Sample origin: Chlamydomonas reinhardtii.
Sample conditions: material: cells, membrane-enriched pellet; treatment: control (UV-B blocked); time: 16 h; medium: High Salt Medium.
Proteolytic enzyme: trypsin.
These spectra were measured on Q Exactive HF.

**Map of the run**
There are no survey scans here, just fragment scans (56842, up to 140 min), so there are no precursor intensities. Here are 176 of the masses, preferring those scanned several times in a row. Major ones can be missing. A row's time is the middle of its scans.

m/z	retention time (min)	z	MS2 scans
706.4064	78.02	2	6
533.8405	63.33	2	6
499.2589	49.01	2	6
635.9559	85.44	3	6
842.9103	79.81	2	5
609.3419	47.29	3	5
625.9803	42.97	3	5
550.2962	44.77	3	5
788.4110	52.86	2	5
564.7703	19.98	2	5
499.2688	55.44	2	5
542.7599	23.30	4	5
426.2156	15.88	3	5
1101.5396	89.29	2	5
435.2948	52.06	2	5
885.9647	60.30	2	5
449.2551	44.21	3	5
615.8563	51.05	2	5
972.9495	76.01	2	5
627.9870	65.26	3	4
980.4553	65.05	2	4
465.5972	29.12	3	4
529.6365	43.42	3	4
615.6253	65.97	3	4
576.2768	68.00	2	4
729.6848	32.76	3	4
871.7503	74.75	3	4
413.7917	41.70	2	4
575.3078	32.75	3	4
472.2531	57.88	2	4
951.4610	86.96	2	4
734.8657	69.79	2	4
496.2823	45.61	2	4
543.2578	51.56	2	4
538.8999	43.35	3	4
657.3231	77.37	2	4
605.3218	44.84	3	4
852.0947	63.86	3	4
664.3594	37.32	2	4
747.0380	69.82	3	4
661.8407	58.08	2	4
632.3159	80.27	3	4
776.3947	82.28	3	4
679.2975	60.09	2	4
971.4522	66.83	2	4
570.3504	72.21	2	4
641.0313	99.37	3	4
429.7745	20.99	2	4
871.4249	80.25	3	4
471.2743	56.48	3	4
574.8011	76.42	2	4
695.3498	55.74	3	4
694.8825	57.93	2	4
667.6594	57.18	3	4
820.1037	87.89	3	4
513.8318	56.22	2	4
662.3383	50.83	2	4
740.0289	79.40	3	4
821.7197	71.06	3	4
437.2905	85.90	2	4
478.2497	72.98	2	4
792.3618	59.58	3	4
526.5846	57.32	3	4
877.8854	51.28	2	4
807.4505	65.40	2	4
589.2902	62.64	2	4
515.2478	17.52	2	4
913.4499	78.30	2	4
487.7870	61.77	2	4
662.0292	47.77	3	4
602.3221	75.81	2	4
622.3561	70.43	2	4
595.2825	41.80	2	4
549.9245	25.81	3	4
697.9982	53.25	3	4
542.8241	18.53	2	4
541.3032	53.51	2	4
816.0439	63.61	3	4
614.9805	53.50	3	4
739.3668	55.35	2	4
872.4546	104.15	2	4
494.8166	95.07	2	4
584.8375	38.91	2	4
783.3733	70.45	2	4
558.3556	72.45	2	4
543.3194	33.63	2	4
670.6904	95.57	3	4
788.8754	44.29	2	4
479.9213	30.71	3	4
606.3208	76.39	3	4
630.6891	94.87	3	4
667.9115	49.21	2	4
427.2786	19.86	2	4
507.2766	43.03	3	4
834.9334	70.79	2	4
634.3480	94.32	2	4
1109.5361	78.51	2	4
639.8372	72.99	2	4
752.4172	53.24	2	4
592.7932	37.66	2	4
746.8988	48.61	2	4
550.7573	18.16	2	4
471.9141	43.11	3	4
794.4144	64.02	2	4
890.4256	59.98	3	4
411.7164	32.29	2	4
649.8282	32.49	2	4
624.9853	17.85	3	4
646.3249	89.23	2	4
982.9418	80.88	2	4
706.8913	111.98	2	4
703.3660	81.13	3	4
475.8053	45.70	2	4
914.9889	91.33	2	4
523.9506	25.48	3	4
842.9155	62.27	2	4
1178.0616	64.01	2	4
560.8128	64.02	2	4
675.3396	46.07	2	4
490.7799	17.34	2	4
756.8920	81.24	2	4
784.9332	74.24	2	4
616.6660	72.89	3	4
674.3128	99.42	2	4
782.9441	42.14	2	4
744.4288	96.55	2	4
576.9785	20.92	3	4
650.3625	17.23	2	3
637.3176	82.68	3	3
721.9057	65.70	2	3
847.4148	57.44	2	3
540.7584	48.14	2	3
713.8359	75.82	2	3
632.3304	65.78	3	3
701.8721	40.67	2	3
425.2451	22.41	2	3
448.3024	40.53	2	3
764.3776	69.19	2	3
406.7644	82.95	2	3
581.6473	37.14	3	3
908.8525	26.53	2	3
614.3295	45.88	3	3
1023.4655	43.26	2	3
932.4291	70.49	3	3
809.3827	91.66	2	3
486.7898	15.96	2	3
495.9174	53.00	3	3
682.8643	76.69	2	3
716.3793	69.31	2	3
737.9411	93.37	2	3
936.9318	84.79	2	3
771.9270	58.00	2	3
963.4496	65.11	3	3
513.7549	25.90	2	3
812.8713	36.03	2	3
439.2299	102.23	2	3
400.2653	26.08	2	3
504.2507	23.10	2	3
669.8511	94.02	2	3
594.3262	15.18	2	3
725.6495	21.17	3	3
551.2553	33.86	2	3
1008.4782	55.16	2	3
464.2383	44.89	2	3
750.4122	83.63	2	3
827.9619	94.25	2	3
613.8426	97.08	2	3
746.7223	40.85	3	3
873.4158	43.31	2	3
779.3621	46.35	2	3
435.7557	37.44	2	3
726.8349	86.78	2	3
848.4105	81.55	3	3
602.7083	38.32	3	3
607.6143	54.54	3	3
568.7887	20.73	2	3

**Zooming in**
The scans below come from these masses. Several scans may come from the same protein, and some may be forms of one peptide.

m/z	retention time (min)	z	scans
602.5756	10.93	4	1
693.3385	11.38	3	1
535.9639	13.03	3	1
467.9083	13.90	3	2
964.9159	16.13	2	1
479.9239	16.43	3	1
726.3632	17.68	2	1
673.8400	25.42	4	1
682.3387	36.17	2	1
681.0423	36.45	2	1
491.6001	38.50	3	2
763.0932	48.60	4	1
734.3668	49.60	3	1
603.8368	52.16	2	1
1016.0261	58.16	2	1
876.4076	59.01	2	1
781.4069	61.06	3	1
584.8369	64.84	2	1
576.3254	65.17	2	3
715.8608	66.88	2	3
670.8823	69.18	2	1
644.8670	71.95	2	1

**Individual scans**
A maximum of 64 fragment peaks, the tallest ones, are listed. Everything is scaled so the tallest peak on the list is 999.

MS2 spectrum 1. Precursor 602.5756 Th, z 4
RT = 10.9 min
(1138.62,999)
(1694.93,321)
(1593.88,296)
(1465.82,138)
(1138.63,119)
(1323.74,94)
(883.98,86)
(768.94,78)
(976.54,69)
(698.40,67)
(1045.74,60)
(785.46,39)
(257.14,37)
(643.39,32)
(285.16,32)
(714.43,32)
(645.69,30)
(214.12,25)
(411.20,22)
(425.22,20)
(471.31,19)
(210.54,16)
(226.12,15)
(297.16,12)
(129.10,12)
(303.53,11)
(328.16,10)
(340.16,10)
Assigned peaks:
mz,ion
471.31,y4
643.39,y6 +TA
714.43,y7 +A
785.46,y8 +A
1138.63,y12
1323.74,y14 +GK
1465.82,y16 +AA
768.94,y17²⁺ +A
1593.88,y18 +G
1694.93,y19 +T
214.12,b3 +AAA
285.16,b4 +A
226.12,PQ internal
Potential peptides: {"AAAATAGGAATGAAAGKPQGAAATAAKPR": 0.90}
From: Uncharacterized protein (CHLRE_16g682750v5, A0A2K3CUY3)

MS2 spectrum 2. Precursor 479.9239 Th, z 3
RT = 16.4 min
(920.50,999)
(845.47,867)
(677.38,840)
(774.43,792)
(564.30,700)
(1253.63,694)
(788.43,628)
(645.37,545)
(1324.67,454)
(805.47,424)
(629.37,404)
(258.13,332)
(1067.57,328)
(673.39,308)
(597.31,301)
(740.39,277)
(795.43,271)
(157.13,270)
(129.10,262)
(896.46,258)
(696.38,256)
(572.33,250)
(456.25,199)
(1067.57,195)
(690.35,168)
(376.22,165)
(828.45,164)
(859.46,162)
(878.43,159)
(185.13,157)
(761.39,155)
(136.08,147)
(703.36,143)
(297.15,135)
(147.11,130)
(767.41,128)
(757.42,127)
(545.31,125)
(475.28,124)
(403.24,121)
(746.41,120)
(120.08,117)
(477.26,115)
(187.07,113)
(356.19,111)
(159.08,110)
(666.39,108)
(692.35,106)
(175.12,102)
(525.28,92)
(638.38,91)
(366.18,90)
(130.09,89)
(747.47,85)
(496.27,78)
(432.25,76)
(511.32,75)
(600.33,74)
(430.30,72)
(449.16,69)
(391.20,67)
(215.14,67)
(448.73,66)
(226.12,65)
Assigned peaks:
mz,ion
147.11,y1 +K
376.22,y3 +TQ
477.26,y4 +T
564.30,y5 +S
677.38,y6 +L
805.47,y7 +K
403.24,y7²⁺
920.50,y8 +D
1067.57,y9 +F
1253.63,y11 +GE
1324.67,y12 +A
185.13,b2 +LA
129.10,y1-H2O
130.09,y1-NH3
157.13,a2
391.20,FDK internal
120.08,F immonium
Potential peptides: {"LAGEFDKLSTTQK": 0.99}
From: Methyltransferase (CHLRE_12g500500v5, A0A2K3D3B1)

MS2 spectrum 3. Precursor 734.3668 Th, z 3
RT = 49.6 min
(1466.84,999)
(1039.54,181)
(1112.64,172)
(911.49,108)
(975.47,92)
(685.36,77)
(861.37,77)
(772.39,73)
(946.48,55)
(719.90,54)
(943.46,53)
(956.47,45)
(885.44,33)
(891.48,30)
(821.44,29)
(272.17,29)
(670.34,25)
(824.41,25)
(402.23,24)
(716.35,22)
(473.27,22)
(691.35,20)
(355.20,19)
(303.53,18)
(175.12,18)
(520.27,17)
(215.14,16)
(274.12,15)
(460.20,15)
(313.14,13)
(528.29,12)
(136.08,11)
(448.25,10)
Assigned peaks:
mz,ion
402.23,y4
473.27,y5 +A
685.36,y7 +PD
772.39,y8 +S
1039.54,y11 +PGI
520.27,y11²⁺
274.12,b2 +SW
716.35,b6
136.08,Y immonium
Potential peptides: {"SWVSQQYSPVPGISPDAPASK": 0.90}
From: 3-hydroxyisobutyrate dehydrogenase (CHLRE_14g630859v5, A0A2K3CYQ5)

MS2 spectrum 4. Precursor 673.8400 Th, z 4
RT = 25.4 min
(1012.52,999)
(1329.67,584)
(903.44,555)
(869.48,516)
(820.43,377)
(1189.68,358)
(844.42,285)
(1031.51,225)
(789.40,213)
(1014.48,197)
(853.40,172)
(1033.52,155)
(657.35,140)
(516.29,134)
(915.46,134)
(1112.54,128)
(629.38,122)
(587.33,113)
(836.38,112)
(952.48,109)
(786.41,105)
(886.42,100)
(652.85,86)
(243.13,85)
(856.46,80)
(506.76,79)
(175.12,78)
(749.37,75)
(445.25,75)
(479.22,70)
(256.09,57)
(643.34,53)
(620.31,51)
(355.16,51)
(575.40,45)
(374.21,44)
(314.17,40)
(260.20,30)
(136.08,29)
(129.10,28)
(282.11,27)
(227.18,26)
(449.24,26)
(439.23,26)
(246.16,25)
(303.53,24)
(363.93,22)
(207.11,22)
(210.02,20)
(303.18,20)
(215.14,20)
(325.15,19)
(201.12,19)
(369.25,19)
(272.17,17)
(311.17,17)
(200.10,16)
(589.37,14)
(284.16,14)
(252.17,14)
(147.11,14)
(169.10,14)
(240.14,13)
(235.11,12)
Assigned peaks:
mz,ion
175.12,y1 +R
246.16,y2 +A
303.18,y3 +G
374.21,y4 +A
445.25,y5 +A
516.29,y6 +A
587.33,y7 +A
844.42,y10 +GEA
915.46,y11 +A
1012.52,y12 +P
506.76,y12²⁺
227.18,b2 +IL
200.10,AAG internal
240.14,APA internal
355.16,PAGE internal
Potential peptides: {"ILSEAAAAQAAGQGQGQGAPAGEAAAAAGAR": 0.90}
From: 3-hydroxyisobutyrate dehydrogenase (CHLRE_14g630859v5, A0A2K3CYQ5)

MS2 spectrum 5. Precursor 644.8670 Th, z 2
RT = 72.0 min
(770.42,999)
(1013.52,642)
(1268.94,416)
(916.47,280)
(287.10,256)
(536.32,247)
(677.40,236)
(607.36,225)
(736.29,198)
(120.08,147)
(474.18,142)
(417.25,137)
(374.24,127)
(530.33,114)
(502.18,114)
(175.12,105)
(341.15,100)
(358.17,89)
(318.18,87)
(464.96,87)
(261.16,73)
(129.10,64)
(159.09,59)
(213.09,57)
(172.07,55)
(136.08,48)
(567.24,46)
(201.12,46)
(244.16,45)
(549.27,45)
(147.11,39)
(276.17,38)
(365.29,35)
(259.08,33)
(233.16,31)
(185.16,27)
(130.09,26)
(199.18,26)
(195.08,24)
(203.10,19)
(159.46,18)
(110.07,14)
Assigned peaks:
mz,ion
147.11,y1 +K
261.16,y2 +N
318.18,y3 +G
417.25,y4 +V
530.33,y5 +L
677.40,y6 +F
172.07,b2 +GN
287.10,b3 +D
129.10,y1-H2O
130.09,y1-NH3
607.36,y11-H2O²⁺
374.24,IIF internal
120.08,F immonium
Potential peptides: {"GNDVIIFLVGNK": 0.99}
From: Uncharacterized protein (CHLRE_01g047550v5, A8HN42)

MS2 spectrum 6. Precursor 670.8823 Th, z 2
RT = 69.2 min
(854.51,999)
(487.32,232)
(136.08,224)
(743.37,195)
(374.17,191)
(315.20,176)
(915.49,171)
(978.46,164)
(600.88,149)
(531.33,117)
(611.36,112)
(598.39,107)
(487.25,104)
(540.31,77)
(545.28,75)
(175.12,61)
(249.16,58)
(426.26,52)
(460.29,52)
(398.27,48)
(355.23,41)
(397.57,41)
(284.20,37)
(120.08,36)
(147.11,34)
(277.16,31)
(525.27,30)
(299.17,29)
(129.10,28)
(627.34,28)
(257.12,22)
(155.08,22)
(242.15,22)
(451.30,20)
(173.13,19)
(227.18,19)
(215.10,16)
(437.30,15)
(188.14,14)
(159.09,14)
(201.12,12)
Assigned peaks:
mz,ion
147.11,y1 +K
315.20,y3 +AP
598.39,y6 +GLL
854.51,y9 +GQA
374.17,b3 +(-17.03)-QVY
487.25,b4 +L
743.37,b7 +GQA
129.10,y1-H2O
227.18,LL internal
242.15,AGL internal
249.16,YL-CO internal
257.12,GQA internal
277.16,YL internal
284.20,GLL internal
299.17,LGQ internal
355.23,AGLL internal
136.08,Y immonium
Potential peptides: {"(-17.03)-QVYLGQAGLLAPK": 0.90}
From: 3-hydroxyisobutyrate dehydrogenase (CHLRE_14g630859v5, A0A2K3CYQ5)

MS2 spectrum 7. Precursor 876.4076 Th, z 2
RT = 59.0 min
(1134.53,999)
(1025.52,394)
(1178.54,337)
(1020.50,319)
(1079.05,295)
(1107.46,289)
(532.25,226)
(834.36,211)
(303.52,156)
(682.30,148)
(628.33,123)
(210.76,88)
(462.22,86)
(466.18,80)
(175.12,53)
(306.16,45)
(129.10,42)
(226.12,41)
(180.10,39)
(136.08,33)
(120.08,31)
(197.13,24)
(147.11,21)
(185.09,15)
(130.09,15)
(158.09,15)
Assigned peaks:
mz,ion
175.12,y1 +R
306.16,y2 +M
532.25,y4 +PE
1020.50,y9
1134.53,y10 +N
1107.46,b10
158.09,y1-NH3
197.13,b2-CH4SO
120.08,F immonium
Potential peptides: {"IM(+15.99)DEINFGNGLPEMR": 0.90}
From: Methyltransferase (CHLRE_12g500500v5, A0A2K3D3B1)

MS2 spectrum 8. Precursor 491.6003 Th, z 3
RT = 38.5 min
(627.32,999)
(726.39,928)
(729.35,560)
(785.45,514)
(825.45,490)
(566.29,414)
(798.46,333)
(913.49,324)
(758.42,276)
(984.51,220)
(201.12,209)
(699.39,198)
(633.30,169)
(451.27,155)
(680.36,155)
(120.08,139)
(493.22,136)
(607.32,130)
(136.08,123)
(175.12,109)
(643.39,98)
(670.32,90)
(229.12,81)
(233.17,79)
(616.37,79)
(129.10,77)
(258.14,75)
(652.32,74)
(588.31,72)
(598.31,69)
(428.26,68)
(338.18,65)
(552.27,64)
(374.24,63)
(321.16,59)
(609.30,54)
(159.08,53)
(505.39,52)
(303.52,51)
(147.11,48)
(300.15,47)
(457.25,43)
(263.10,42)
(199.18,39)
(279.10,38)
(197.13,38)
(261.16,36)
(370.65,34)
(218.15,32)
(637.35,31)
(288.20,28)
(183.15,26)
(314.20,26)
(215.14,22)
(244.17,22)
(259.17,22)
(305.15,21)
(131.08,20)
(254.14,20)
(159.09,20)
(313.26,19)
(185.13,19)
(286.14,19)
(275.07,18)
Assigned peaks:
mz,ion
147.11,y1 +K
244.17,y2 +P
699.39,y6
798.46,y7 +V
913.49,y8 +D
457.25,y8²⁺
984.51,y9 +A
680.36,y12²⁺ +FDL
261.16,b2 +LF
129.10,y1-H2O
598.31,y11-NH3²⁺
233.17,a2
120.08,F immonium
Potential peptides: {"LFDLADVANRNPK": 0.99}
From: Uncharacterized protein (CHLRE_02g102450v5, A0A2K3E2F3)

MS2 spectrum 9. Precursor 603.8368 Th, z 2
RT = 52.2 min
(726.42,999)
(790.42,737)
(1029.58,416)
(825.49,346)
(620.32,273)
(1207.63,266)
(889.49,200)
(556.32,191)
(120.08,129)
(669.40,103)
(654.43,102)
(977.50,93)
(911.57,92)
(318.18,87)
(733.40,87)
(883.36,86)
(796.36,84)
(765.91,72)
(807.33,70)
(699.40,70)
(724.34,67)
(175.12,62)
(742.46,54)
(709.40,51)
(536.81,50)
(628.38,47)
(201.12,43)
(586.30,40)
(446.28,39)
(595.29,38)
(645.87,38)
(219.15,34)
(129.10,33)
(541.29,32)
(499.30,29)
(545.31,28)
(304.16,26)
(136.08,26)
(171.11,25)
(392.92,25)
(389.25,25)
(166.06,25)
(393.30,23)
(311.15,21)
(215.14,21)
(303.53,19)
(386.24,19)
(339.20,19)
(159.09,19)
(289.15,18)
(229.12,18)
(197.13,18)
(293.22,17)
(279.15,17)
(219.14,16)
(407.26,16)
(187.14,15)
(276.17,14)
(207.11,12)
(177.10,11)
Assigned peaks:
mz,ion
175.12,y1 +R
620.32,y6
733.40,y7 +L
790.42,y8 +G
889.49,y9 +V
171.11,b2 +IG
318.18,b3 +F
499.30,y5-CH4SO
556.32,y6-CH4SO
669.40,y7-CH4SO
726.42,y8-CH4SO
825.49,y9-CH4SO
1029.58,y11-CH4SO
304.16,GFV internal
120.08,F immonium
Potential peptides: {"IGFVGLGAM(+15.99)GLR": 0.99}
From: 3-hydroxyisobutyrate dehydrogenase (CHLRE_14g630859v5, A0A2K3CYQ5)

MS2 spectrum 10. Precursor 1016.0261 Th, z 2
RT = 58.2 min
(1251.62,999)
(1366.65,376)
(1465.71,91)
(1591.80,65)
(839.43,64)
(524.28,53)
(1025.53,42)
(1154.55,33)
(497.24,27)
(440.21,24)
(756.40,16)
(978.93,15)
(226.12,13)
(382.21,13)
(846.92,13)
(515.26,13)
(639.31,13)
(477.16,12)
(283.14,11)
Assigned peaks:
mz,ion
524.28,y4
639.31,y5 +D
839.43,y7 +SL
1025.53,y9 +SV
1154.55,y10 +E
1251.62,y11 +P
1366.65,y12 +D
1465.71,y13 +V
226.12,PQ internal
283.14,GPQ internal
382.21,VGPQ internal
440.21,PQVD internal
Potential peptides: {"LAVGPQVDPESVSLDYSVR": 0.90}
From: Fructose-1,6-bisphosphatase class II (A0A499Q5H8)

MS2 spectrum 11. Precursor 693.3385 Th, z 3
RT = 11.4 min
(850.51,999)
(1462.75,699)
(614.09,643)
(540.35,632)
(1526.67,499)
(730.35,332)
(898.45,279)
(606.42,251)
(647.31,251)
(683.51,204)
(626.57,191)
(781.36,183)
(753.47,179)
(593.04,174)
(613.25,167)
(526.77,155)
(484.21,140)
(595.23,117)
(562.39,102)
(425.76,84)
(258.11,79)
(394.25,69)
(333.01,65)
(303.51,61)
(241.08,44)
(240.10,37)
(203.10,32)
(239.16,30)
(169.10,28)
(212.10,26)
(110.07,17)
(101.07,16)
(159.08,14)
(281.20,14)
Assigned peaks:
mz,ion
540.35,y5
753.47,y8 +AAA
850.51,y9 +P
425.76,y9²⁺
1462.75,y15
258.11,b3 +GAE
240.10,b3-H2O
101.07,a2
394.25,PPAK internal
484.21,PGAEE internal
613.25,PGAEEE internal
Potential peptides: {"GAEQTEPGAEEEPAAAPPAKK": 0.90}
From: Uncharacterized protein (CHLRE_16g682750v5, A0A2K3CUY3)

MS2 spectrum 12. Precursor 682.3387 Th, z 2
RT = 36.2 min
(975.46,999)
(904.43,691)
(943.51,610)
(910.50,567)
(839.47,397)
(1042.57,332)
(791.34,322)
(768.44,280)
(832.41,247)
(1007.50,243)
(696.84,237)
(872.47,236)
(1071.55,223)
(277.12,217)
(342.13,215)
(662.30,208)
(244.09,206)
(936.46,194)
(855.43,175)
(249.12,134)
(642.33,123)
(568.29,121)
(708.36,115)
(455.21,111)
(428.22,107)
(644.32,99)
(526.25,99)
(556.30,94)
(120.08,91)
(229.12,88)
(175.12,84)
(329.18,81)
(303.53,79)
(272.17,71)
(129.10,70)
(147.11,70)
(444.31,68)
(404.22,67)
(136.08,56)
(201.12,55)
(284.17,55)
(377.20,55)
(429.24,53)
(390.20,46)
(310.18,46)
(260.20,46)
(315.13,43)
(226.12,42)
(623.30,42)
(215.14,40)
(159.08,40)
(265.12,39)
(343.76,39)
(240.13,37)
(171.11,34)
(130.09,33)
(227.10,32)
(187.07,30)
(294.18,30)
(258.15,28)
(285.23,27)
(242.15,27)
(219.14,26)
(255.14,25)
Assigned peaks:
mz,ion
147.11,y1 +K
260.20,y2 +L
444.31,y4 +AI
936.46,y8
1007.50,y9 +A
187.07,b2 +DA
244.09,b3 +G
428.22,b5 +LA
129.10,y1-H2O
130.09,y1-NH3
832.41,y7-NH3
872.47,y8-CH4SO
943.51,y9-CH4SO
159.08,a2
Potential peptides: {"DAGLASM(+15.99)EEAILK": 0.90}
From: Serine/threonine-protein kinase stt7, chloroplastic (STT7, Q84V18)

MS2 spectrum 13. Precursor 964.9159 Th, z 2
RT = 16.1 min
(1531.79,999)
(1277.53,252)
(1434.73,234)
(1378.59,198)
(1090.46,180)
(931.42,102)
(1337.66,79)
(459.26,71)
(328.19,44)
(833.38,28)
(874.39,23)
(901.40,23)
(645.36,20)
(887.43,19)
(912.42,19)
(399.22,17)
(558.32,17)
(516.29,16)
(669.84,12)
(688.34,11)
Assigned peaks:
mz,ion
516.29,y5
688.34,y7 +GD
874.39,y9 +DA
931.42,y10 +G
1277.53,y12 +WC(+57.02)
1378.59,y13 +T
Potential peptides: {"AM(+15.99)GSSVTWC(+57.02)GDAGDAQAAR selected as M+2": 0.90}
From: 3-hydroxyisobutyrate dehydrogenase (CHLRE_14g630859v5, A0A2K3CYQ5)

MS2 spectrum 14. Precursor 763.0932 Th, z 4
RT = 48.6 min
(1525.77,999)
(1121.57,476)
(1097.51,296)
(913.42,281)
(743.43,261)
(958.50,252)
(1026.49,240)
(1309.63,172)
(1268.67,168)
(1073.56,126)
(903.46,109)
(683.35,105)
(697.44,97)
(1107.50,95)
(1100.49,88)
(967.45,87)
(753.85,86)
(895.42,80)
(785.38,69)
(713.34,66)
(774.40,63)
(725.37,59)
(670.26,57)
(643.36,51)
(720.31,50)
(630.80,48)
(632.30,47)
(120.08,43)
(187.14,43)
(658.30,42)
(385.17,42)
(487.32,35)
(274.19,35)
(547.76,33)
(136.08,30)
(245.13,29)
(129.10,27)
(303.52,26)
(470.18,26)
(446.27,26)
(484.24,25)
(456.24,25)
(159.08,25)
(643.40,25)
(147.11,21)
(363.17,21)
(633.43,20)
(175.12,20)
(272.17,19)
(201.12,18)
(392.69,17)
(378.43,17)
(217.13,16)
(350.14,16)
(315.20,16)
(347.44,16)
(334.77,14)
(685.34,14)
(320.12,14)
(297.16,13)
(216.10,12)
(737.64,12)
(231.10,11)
Assigned peaks:
mz,ion
147.11,y1 +K
315.20,y3 +AP
713.34,y6 +TC(+57.02)H
392.69,y7²⁺ +A
913.42,y8 +E
1026.49,y9 +I
630.80,y11²⁺ +YA
320.12,b3 +GDF
129.10,y1-H2O
895.42,y8-H2O
120.08,F immonium
136.08,Y immonium
Potential peptides: {"GDFTNM(+15.99)PFKENTFDGAYAIEATC(+57.02)HAPK selected as M+1": 0.85, "none of these": 0.15}
From: Methyltransferase (CHLRE_12g500500v5, A0A2K3D3B1)

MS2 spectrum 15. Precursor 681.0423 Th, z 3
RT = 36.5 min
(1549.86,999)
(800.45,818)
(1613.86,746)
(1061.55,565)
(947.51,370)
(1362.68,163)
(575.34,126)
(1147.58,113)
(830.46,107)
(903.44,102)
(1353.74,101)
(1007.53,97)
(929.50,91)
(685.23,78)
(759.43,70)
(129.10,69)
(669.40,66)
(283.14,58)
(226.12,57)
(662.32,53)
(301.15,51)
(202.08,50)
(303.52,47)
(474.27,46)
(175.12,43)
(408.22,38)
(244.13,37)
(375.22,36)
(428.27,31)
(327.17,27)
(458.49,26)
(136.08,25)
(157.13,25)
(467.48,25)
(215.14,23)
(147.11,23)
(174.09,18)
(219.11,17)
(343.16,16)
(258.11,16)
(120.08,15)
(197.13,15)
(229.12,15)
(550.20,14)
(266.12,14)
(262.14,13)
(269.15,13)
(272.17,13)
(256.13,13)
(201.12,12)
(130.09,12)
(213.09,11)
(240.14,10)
Assigned peaks:
mz,ion
175.12,y1 +R
272.17,y2 +P
428.27,y3 +R
1613.86,b15
1353.74,y12-CH4SO
1549.86,y14-CH4SO
157.13,a2
Potential peptides: {"ALDKPVSDVTVLM(+15.99)LDRPR": 0.60, "none of these": 0.40}
From: Fructose-1,6-bisphosphatase class II (A0A499Q5H8), if the peptide is right
Further peaks fit a co-eluting peptide: NSVNFPQTVLDK (2+, m/z 681.36): y1 147.11, b2 202.08, y2 262.14, b3 301.15, y3 375.22, y5 575.34, y7 800.45, y8 947.51

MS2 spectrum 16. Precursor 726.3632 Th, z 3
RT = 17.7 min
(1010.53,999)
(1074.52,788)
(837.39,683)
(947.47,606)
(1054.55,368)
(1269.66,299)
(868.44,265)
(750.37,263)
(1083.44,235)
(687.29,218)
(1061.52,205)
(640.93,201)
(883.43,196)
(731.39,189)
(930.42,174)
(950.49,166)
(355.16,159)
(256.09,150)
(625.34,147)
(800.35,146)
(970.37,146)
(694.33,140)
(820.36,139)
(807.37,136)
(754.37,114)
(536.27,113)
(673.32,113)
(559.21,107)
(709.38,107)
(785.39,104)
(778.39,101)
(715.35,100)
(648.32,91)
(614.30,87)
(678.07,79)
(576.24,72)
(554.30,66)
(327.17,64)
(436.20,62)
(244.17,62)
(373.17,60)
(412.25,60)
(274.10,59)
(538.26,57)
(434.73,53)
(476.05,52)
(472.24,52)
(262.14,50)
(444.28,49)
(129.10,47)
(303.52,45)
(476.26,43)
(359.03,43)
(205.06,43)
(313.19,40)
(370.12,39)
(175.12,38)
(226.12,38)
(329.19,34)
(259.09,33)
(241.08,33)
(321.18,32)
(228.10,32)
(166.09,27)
Assigned peaks:
mz,ion
321.18,y3 +SSK
436.20,y4 +D
750.37,y8
837.39,y9 +S
950.49,y10 +L
559.21,b5
687.29,b6 +K
614.30,b11²⁺
129.10,y1-H2O
820.36,y9-NH3
1061.52,y11-NH3
373.17,GSID internal
Potential peptides: {"(+27.99)-GSDRDKPTTLQLSGGSIDSSK": 0.30, "none of these": 0.70}
From: Methyltransferase (CHLRE_12g500500v5, A0A2K3D3B1), if the peptide is right

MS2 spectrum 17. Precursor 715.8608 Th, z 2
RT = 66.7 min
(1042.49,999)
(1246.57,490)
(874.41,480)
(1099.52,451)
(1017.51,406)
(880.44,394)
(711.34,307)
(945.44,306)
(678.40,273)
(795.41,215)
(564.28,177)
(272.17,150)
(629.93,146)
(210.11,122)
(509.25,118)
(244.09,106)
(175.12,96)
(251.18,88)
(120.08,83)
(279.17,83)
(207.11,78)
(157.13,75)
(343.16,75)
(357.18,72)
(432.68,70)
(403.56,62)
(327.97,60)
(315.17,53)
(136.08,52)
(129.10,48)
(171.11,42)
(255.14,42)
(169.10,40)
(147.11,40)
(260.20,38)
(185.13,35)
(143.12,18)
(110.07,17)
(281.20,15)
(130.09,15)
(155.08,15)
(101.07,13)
Assigned peaks:
mz,ion
175.12,y1 +R
272.17,y2 +P
564.28,y4 +YE
711.34,y5 +F
874.41,y6 +Y
1042.49,y8 +PA
1099.52,y9 +G
185.13,b2 +AI
255.14,y2-NH3
157.13,a2
155.08,GP internal
169.10,PA internal
120.08,F immonium
136.08,Y immonium
Potential peptides: {"AIFGPAYFYEPR": 0.99}
From: PHD-type domain-containing protein (CHLRE_16g694208v5, A0A2K3CSE1)

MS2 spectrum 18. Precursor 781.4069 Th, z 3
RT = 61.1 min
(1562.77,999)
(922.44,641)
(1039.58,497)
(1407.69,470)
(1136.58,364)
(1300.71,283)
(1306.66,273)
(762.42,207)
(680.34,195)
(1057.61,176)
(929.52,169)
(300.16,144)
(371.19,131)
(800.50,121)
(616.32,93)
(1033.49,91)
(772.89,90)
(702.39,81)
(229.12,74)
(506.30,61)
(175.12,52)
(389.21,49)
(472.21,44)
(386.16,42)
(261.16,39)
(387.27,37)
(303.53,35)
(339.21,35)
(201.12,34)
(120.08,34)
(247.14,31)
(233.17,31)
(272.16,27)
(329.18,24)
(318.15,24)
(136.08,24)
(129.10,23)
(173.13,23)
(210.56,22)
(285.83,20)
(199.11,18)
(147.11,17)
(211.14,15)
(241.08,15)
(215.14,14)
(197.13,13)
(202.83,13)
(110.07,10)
Assigned peaks:
mz,ion
175.12,y1 +R
389.21,y3 +VD
680.34,y5 +YQ
922.44,y7 +NQ
1136.58,y9 +TI
1306.66,y11 +GI
229.12,b2 +(+27.99)-TV
300.16,b3 +A
371.19,b4 +A
616.32,y10-H2O²⁺
201.12,a2
272.16,a3
329.18,TIN internal
110.07,H immonium
136.08,Y immonium
Potential peptides: {"(+27.99)-TVAAVSGAHITGITINQYQVDR": 0.35, "none of these": 0.65}
From: Methyltransferase (CHLRE_12g500500v5, A0A2K3D3B1), if the peptide is right

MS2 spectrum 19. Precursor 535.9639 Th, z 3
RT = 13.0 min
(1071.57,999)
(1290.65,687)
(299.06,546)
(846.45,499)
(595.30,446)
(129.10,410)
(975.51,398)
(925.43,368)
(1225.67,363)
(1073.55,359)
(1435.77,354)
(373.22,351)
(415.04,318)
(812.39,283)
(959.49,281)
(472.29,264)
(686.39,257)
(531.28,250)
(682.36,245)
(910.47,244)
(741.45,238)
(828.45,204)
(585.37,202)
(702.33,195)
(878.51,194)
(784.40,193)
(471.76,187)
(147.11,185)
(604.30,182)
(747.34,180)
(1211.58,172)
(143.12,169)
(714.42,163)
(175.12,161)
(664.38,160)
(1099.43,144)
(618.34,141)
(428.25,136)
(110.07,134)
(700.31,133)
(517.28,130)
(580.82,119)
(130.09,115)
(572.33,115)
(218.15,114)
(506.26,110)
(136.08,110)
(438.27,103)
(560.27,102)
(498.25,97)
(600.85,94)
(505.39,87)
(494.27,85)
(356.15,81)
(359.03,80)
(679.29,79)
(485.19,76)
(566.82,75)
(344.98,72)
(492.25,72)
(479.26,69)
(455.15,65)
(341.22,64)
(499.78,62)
Assigned peaks:
mz,ion
147.11,y1 +K
218.15,y2 +A
471.76,y8²⁺
1435.77,y12
479.26,y12³⁺
428.25,b4
664.38,b6 +VH
531.28,b9²⁺ +HM(+15.99)L
580.82,b10²⁺ +V
129.10,y1-H2O
130.09,y1-NH3
741.45,y7-CH4SO
878.51,y8-CH4SO
1290.65,y11-NH3
1225.67,b11-CH4SO
143.12,a2
494.27,KEVH internal
110.07,H immonium
Potential peptides: {"GLKEVHHM(+15.99)LVEVAK": 0.99}
From: Methyltransferase (CHLRE_12g500500v5, A0A2K3D3B1)

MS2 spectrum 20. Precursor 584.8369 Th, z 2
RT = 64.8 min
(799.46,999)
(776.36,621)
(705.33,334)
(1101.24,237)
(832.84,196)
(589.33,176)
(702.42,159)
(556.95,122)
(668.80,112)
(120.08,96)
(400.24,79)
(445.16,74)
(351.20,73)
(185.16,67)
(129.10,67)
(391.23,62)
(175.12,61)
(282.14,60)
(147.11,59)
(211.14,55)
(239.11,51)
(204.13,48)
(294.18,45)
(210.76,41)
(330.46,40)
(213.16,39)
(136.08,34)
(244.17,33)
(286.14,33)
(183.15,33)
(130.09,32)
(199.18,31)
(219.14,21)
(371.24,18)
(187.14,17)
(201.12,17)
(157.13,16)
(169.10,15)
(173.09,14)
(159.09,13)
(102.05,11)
Assigned peaks:
mz,ion
175.12,y1 +R
589.33,y5
799.46,y7 +PL
400.24,y7²⁺
391.23,y7-H2O²⁺
282.14,b3-NH3
Potential peptides: {"QGLAPLTDVVR": 0.90}
From: Methyltransferase (CHLRE_12g500500v5, A0A2K3D3B1)

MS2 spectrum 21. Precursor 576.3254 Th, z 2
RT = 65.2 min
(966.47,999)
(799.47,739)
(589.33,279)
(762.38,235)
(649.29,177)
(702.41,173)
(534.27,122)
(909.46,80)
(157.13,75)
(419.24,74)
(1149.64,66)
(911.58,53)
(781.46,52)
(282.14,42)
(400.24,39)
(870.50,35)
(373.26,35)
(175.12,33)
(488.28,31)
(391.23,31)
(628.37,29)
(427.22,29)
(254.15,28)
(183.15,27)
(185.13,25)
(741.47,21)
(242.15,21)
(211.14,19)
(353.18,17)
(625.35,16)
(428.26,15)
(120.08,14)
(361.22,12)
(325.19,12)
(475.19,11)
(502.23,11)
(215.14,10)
Relative to scan 20, the neutral mass is about 17.02 Da lighter. The peaks in common include that scan's y1, y5, y7 and y7²⁺.
Assigned peaks:
mz,ion
175.12,y1 +R
373.26,y3 +VV
488.28,y4 +D
589.33,y5 +T
702.41,y6 +L
799.47,y7 +P
400.24,y7²⁺
870.50,y8 +A
282.14,b3 +(-17.03)-QGL
353.18,b4 +A
781.46,y7-H2O
391.23,y7-H2O²⁺
254.15,a3
325.19,a4
157.13,LA-CO internal
183.15,PL-CO internal
185.13,LA internal
211.14,PL internal
215.14,LT internal
242.15,GLA internal
427.22,PLTD internal
Potential peptides: {"(-17.03)-QGLAPLTDVVR": 0.99}
From: Methyltransferase (CHLRE_12g500500v5, A0A2K3D3B1)

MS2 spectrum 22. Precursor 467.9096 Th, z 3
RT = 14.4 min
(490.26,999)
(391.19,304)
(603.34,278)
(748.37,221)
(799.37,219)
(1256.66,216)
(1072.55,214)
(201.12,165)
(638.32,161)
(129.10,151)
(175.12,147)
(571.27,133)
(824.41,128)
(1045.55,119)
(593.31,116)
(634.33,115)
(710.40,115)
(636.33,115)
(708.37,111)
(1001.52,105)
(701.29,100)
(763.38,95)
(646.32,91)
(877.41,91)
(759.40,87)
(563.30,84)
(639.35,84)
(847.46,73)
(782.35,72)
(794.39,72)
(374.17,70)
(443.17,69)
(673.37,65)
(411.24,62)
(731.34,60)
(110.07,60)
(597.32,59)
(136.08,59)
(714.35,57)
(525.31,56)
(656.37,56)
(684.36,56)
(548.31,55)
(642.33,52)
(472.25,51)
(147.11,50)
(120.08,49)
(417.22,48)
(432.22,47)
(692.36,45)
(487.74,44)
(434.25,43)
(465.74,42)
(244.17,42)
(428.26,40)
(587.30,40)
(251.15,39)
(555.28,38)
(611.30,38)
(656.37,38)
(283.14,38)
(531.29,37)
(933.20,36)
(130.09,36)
Assigned peaks:
mz,ion
175.12,y1 +R
391.19,y3 +SE
490.26,y4 +V
603.34,y5 +I
763.38,y6 +C(+57.02)
877.41,y7 +N
525.31,b5
639.35,b6 +N
799.37,b7 +C(+57.02)
374.17,y3-NH3
472.25,y4-H2O
782.35,b7-NH3
201.12,a2
283.14,PAN internal
411.24,KPAN internal
443.17,PANC(+57.02) internal
Potential peptides: {"DIKPANC(+57.02)IVSER": 0.99}
From: Serine/threonine-protein kinase stt7, chloroplastic (STT7, Q84V18)

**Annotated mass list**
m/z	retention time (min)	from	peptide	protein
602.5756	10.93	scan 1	AAAATAGGAATGAAAGKPQGAAATAAKPR	Uncharacterized protein (A0A2K3CUY3)
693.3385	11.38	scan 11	GAEQTEPGAEEEPAAAPPAKK	Uncharacterized protein (A0A2K3CUY3)
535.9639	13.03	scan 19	GLKEVHHM(+15.99)LVEVAK	Methyltransferase (A0A2K3D3B1)
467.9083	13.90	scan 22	DIKPANC(+57.02)IVSER	STT7
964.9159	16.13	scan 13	AM(+15.99)GSSVTWC(+57.02)GDAGDAQAAR selected as M+2	3-hydroxyisobutyrate dehydrogenase (A0A2K3CYQ5)
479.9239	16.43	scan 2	LAGEFDKLSTTQK	Methyltransferase (A0A2K3D3B1)
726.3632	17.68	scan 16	(+27.99)-GSDRDKPTTLQLSGGSIDSSK (only a guess)	Methyltransferase (A0A2K3D3B1), if the peptide is right
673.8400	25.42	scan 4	ILSEAAAAQAAGQGQGQGAPAGEAAAAAGAR	3-hydroxyisobutyrate dehydrogenase (A0A2K3CYQ5)
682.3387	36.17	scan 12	DAGLASM(+15.99)EEAILK	STT7
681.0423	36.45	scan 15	ALDKPVSDVTVLM(+15.99)LDRPR (uncertain)	Fructose-1,6-bisphosphatase class II (A0A499Q5H8), if the peptide is right
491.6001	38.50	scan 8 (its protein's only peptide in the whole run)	LFDLADVANRNPK	Uncharacterized protein (A0A2K3E2F3) (rests on one peptide)
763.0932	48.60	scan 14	GDFTNM(+15.99)PFKENTFDGAYAIEATC(+57.02)HAPK selected as M+1	Methyltransferase (A0A2K3D3B1)
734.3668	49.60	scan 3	SWVSQQYSPVPGISPDAPASK	3-hydroxyisobutyrate dehydrogenase (A0A2K3CYQ5)
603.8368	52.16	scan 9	IGFVGLGAM(+15.99)GLR	3-hydroxyisobutyrate dehydrogenase (A0A2K3CYQ5)
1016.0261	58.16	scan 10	LAVGPQVDPESVSLDYSVR	Fructose-1,6-bisphosphatase class II (A0A499Q5H8)
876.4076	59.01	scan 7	IM(+15.99)DEINFGNGLPEMR	Methyltransferase (A0A2K3D3B1)
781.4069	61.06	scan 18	(+27.99)-TVAAVSGAHITGITINQYQVDR (only a guess)	Methyltransferase (A0A2K3D3B1), if the peptide is right
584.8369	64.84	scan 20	QGLAPLTDVVR	Methyltransferase (A0A2K3D3B1)
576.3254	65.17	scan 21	(-17.03)-QGLAPLTDVVR	Methyltransferase (A0A2K3D3B1)
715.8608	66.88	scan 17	AIFGPAYFYEPR	PHD-type domain-containing protein (A0A2K3CSE1)
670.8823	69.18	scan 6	(-17.03)-QVYLGQAGLLAPK	3-hydroxyisobutyrate dehydrogenase (A0A2K3CYQ5)
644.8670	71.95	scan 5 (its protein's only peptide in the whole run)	GNDVIIFLVGNK	Uncharacterized protein (A8HN42) (rests on one peptide)

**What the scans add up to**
- Scans 1 and 11: 2 peptides of Uncharacterized protein (CHLRE_16g682750v5, A0A2K3CUY3). These scans cover residues 141-161 and 234-262 of its 1551 residues.
- Scans 2, 7, 14, 19, 20 and 21: 5 peptides of Methyltransferase (CHLRE_12g500500v5, A0A2K3D3B1). These scans cover residues 16-28, 194-231, 270-284 and 364-377 of its 405 residues. Scans 16 and 18 may belong here too.
- Scans 3, 4, 6, 9 and 13: 5 peptides of 3-hydroxyisobutyrate dehydrogenase (CHLRE_14g630859v5, A0A2K3CYQ5). These scans cover residues 23-34, 59-89, 143-155, 242-260 and 302-322 of its 403 residues.
- Scans 12 and 22: 2 peptides of Serine/threonine-protein kinase stt7, chloroplastic (STT7, Q84V18). These scans cover residues 302-313 and 528-540 of its 754 residues.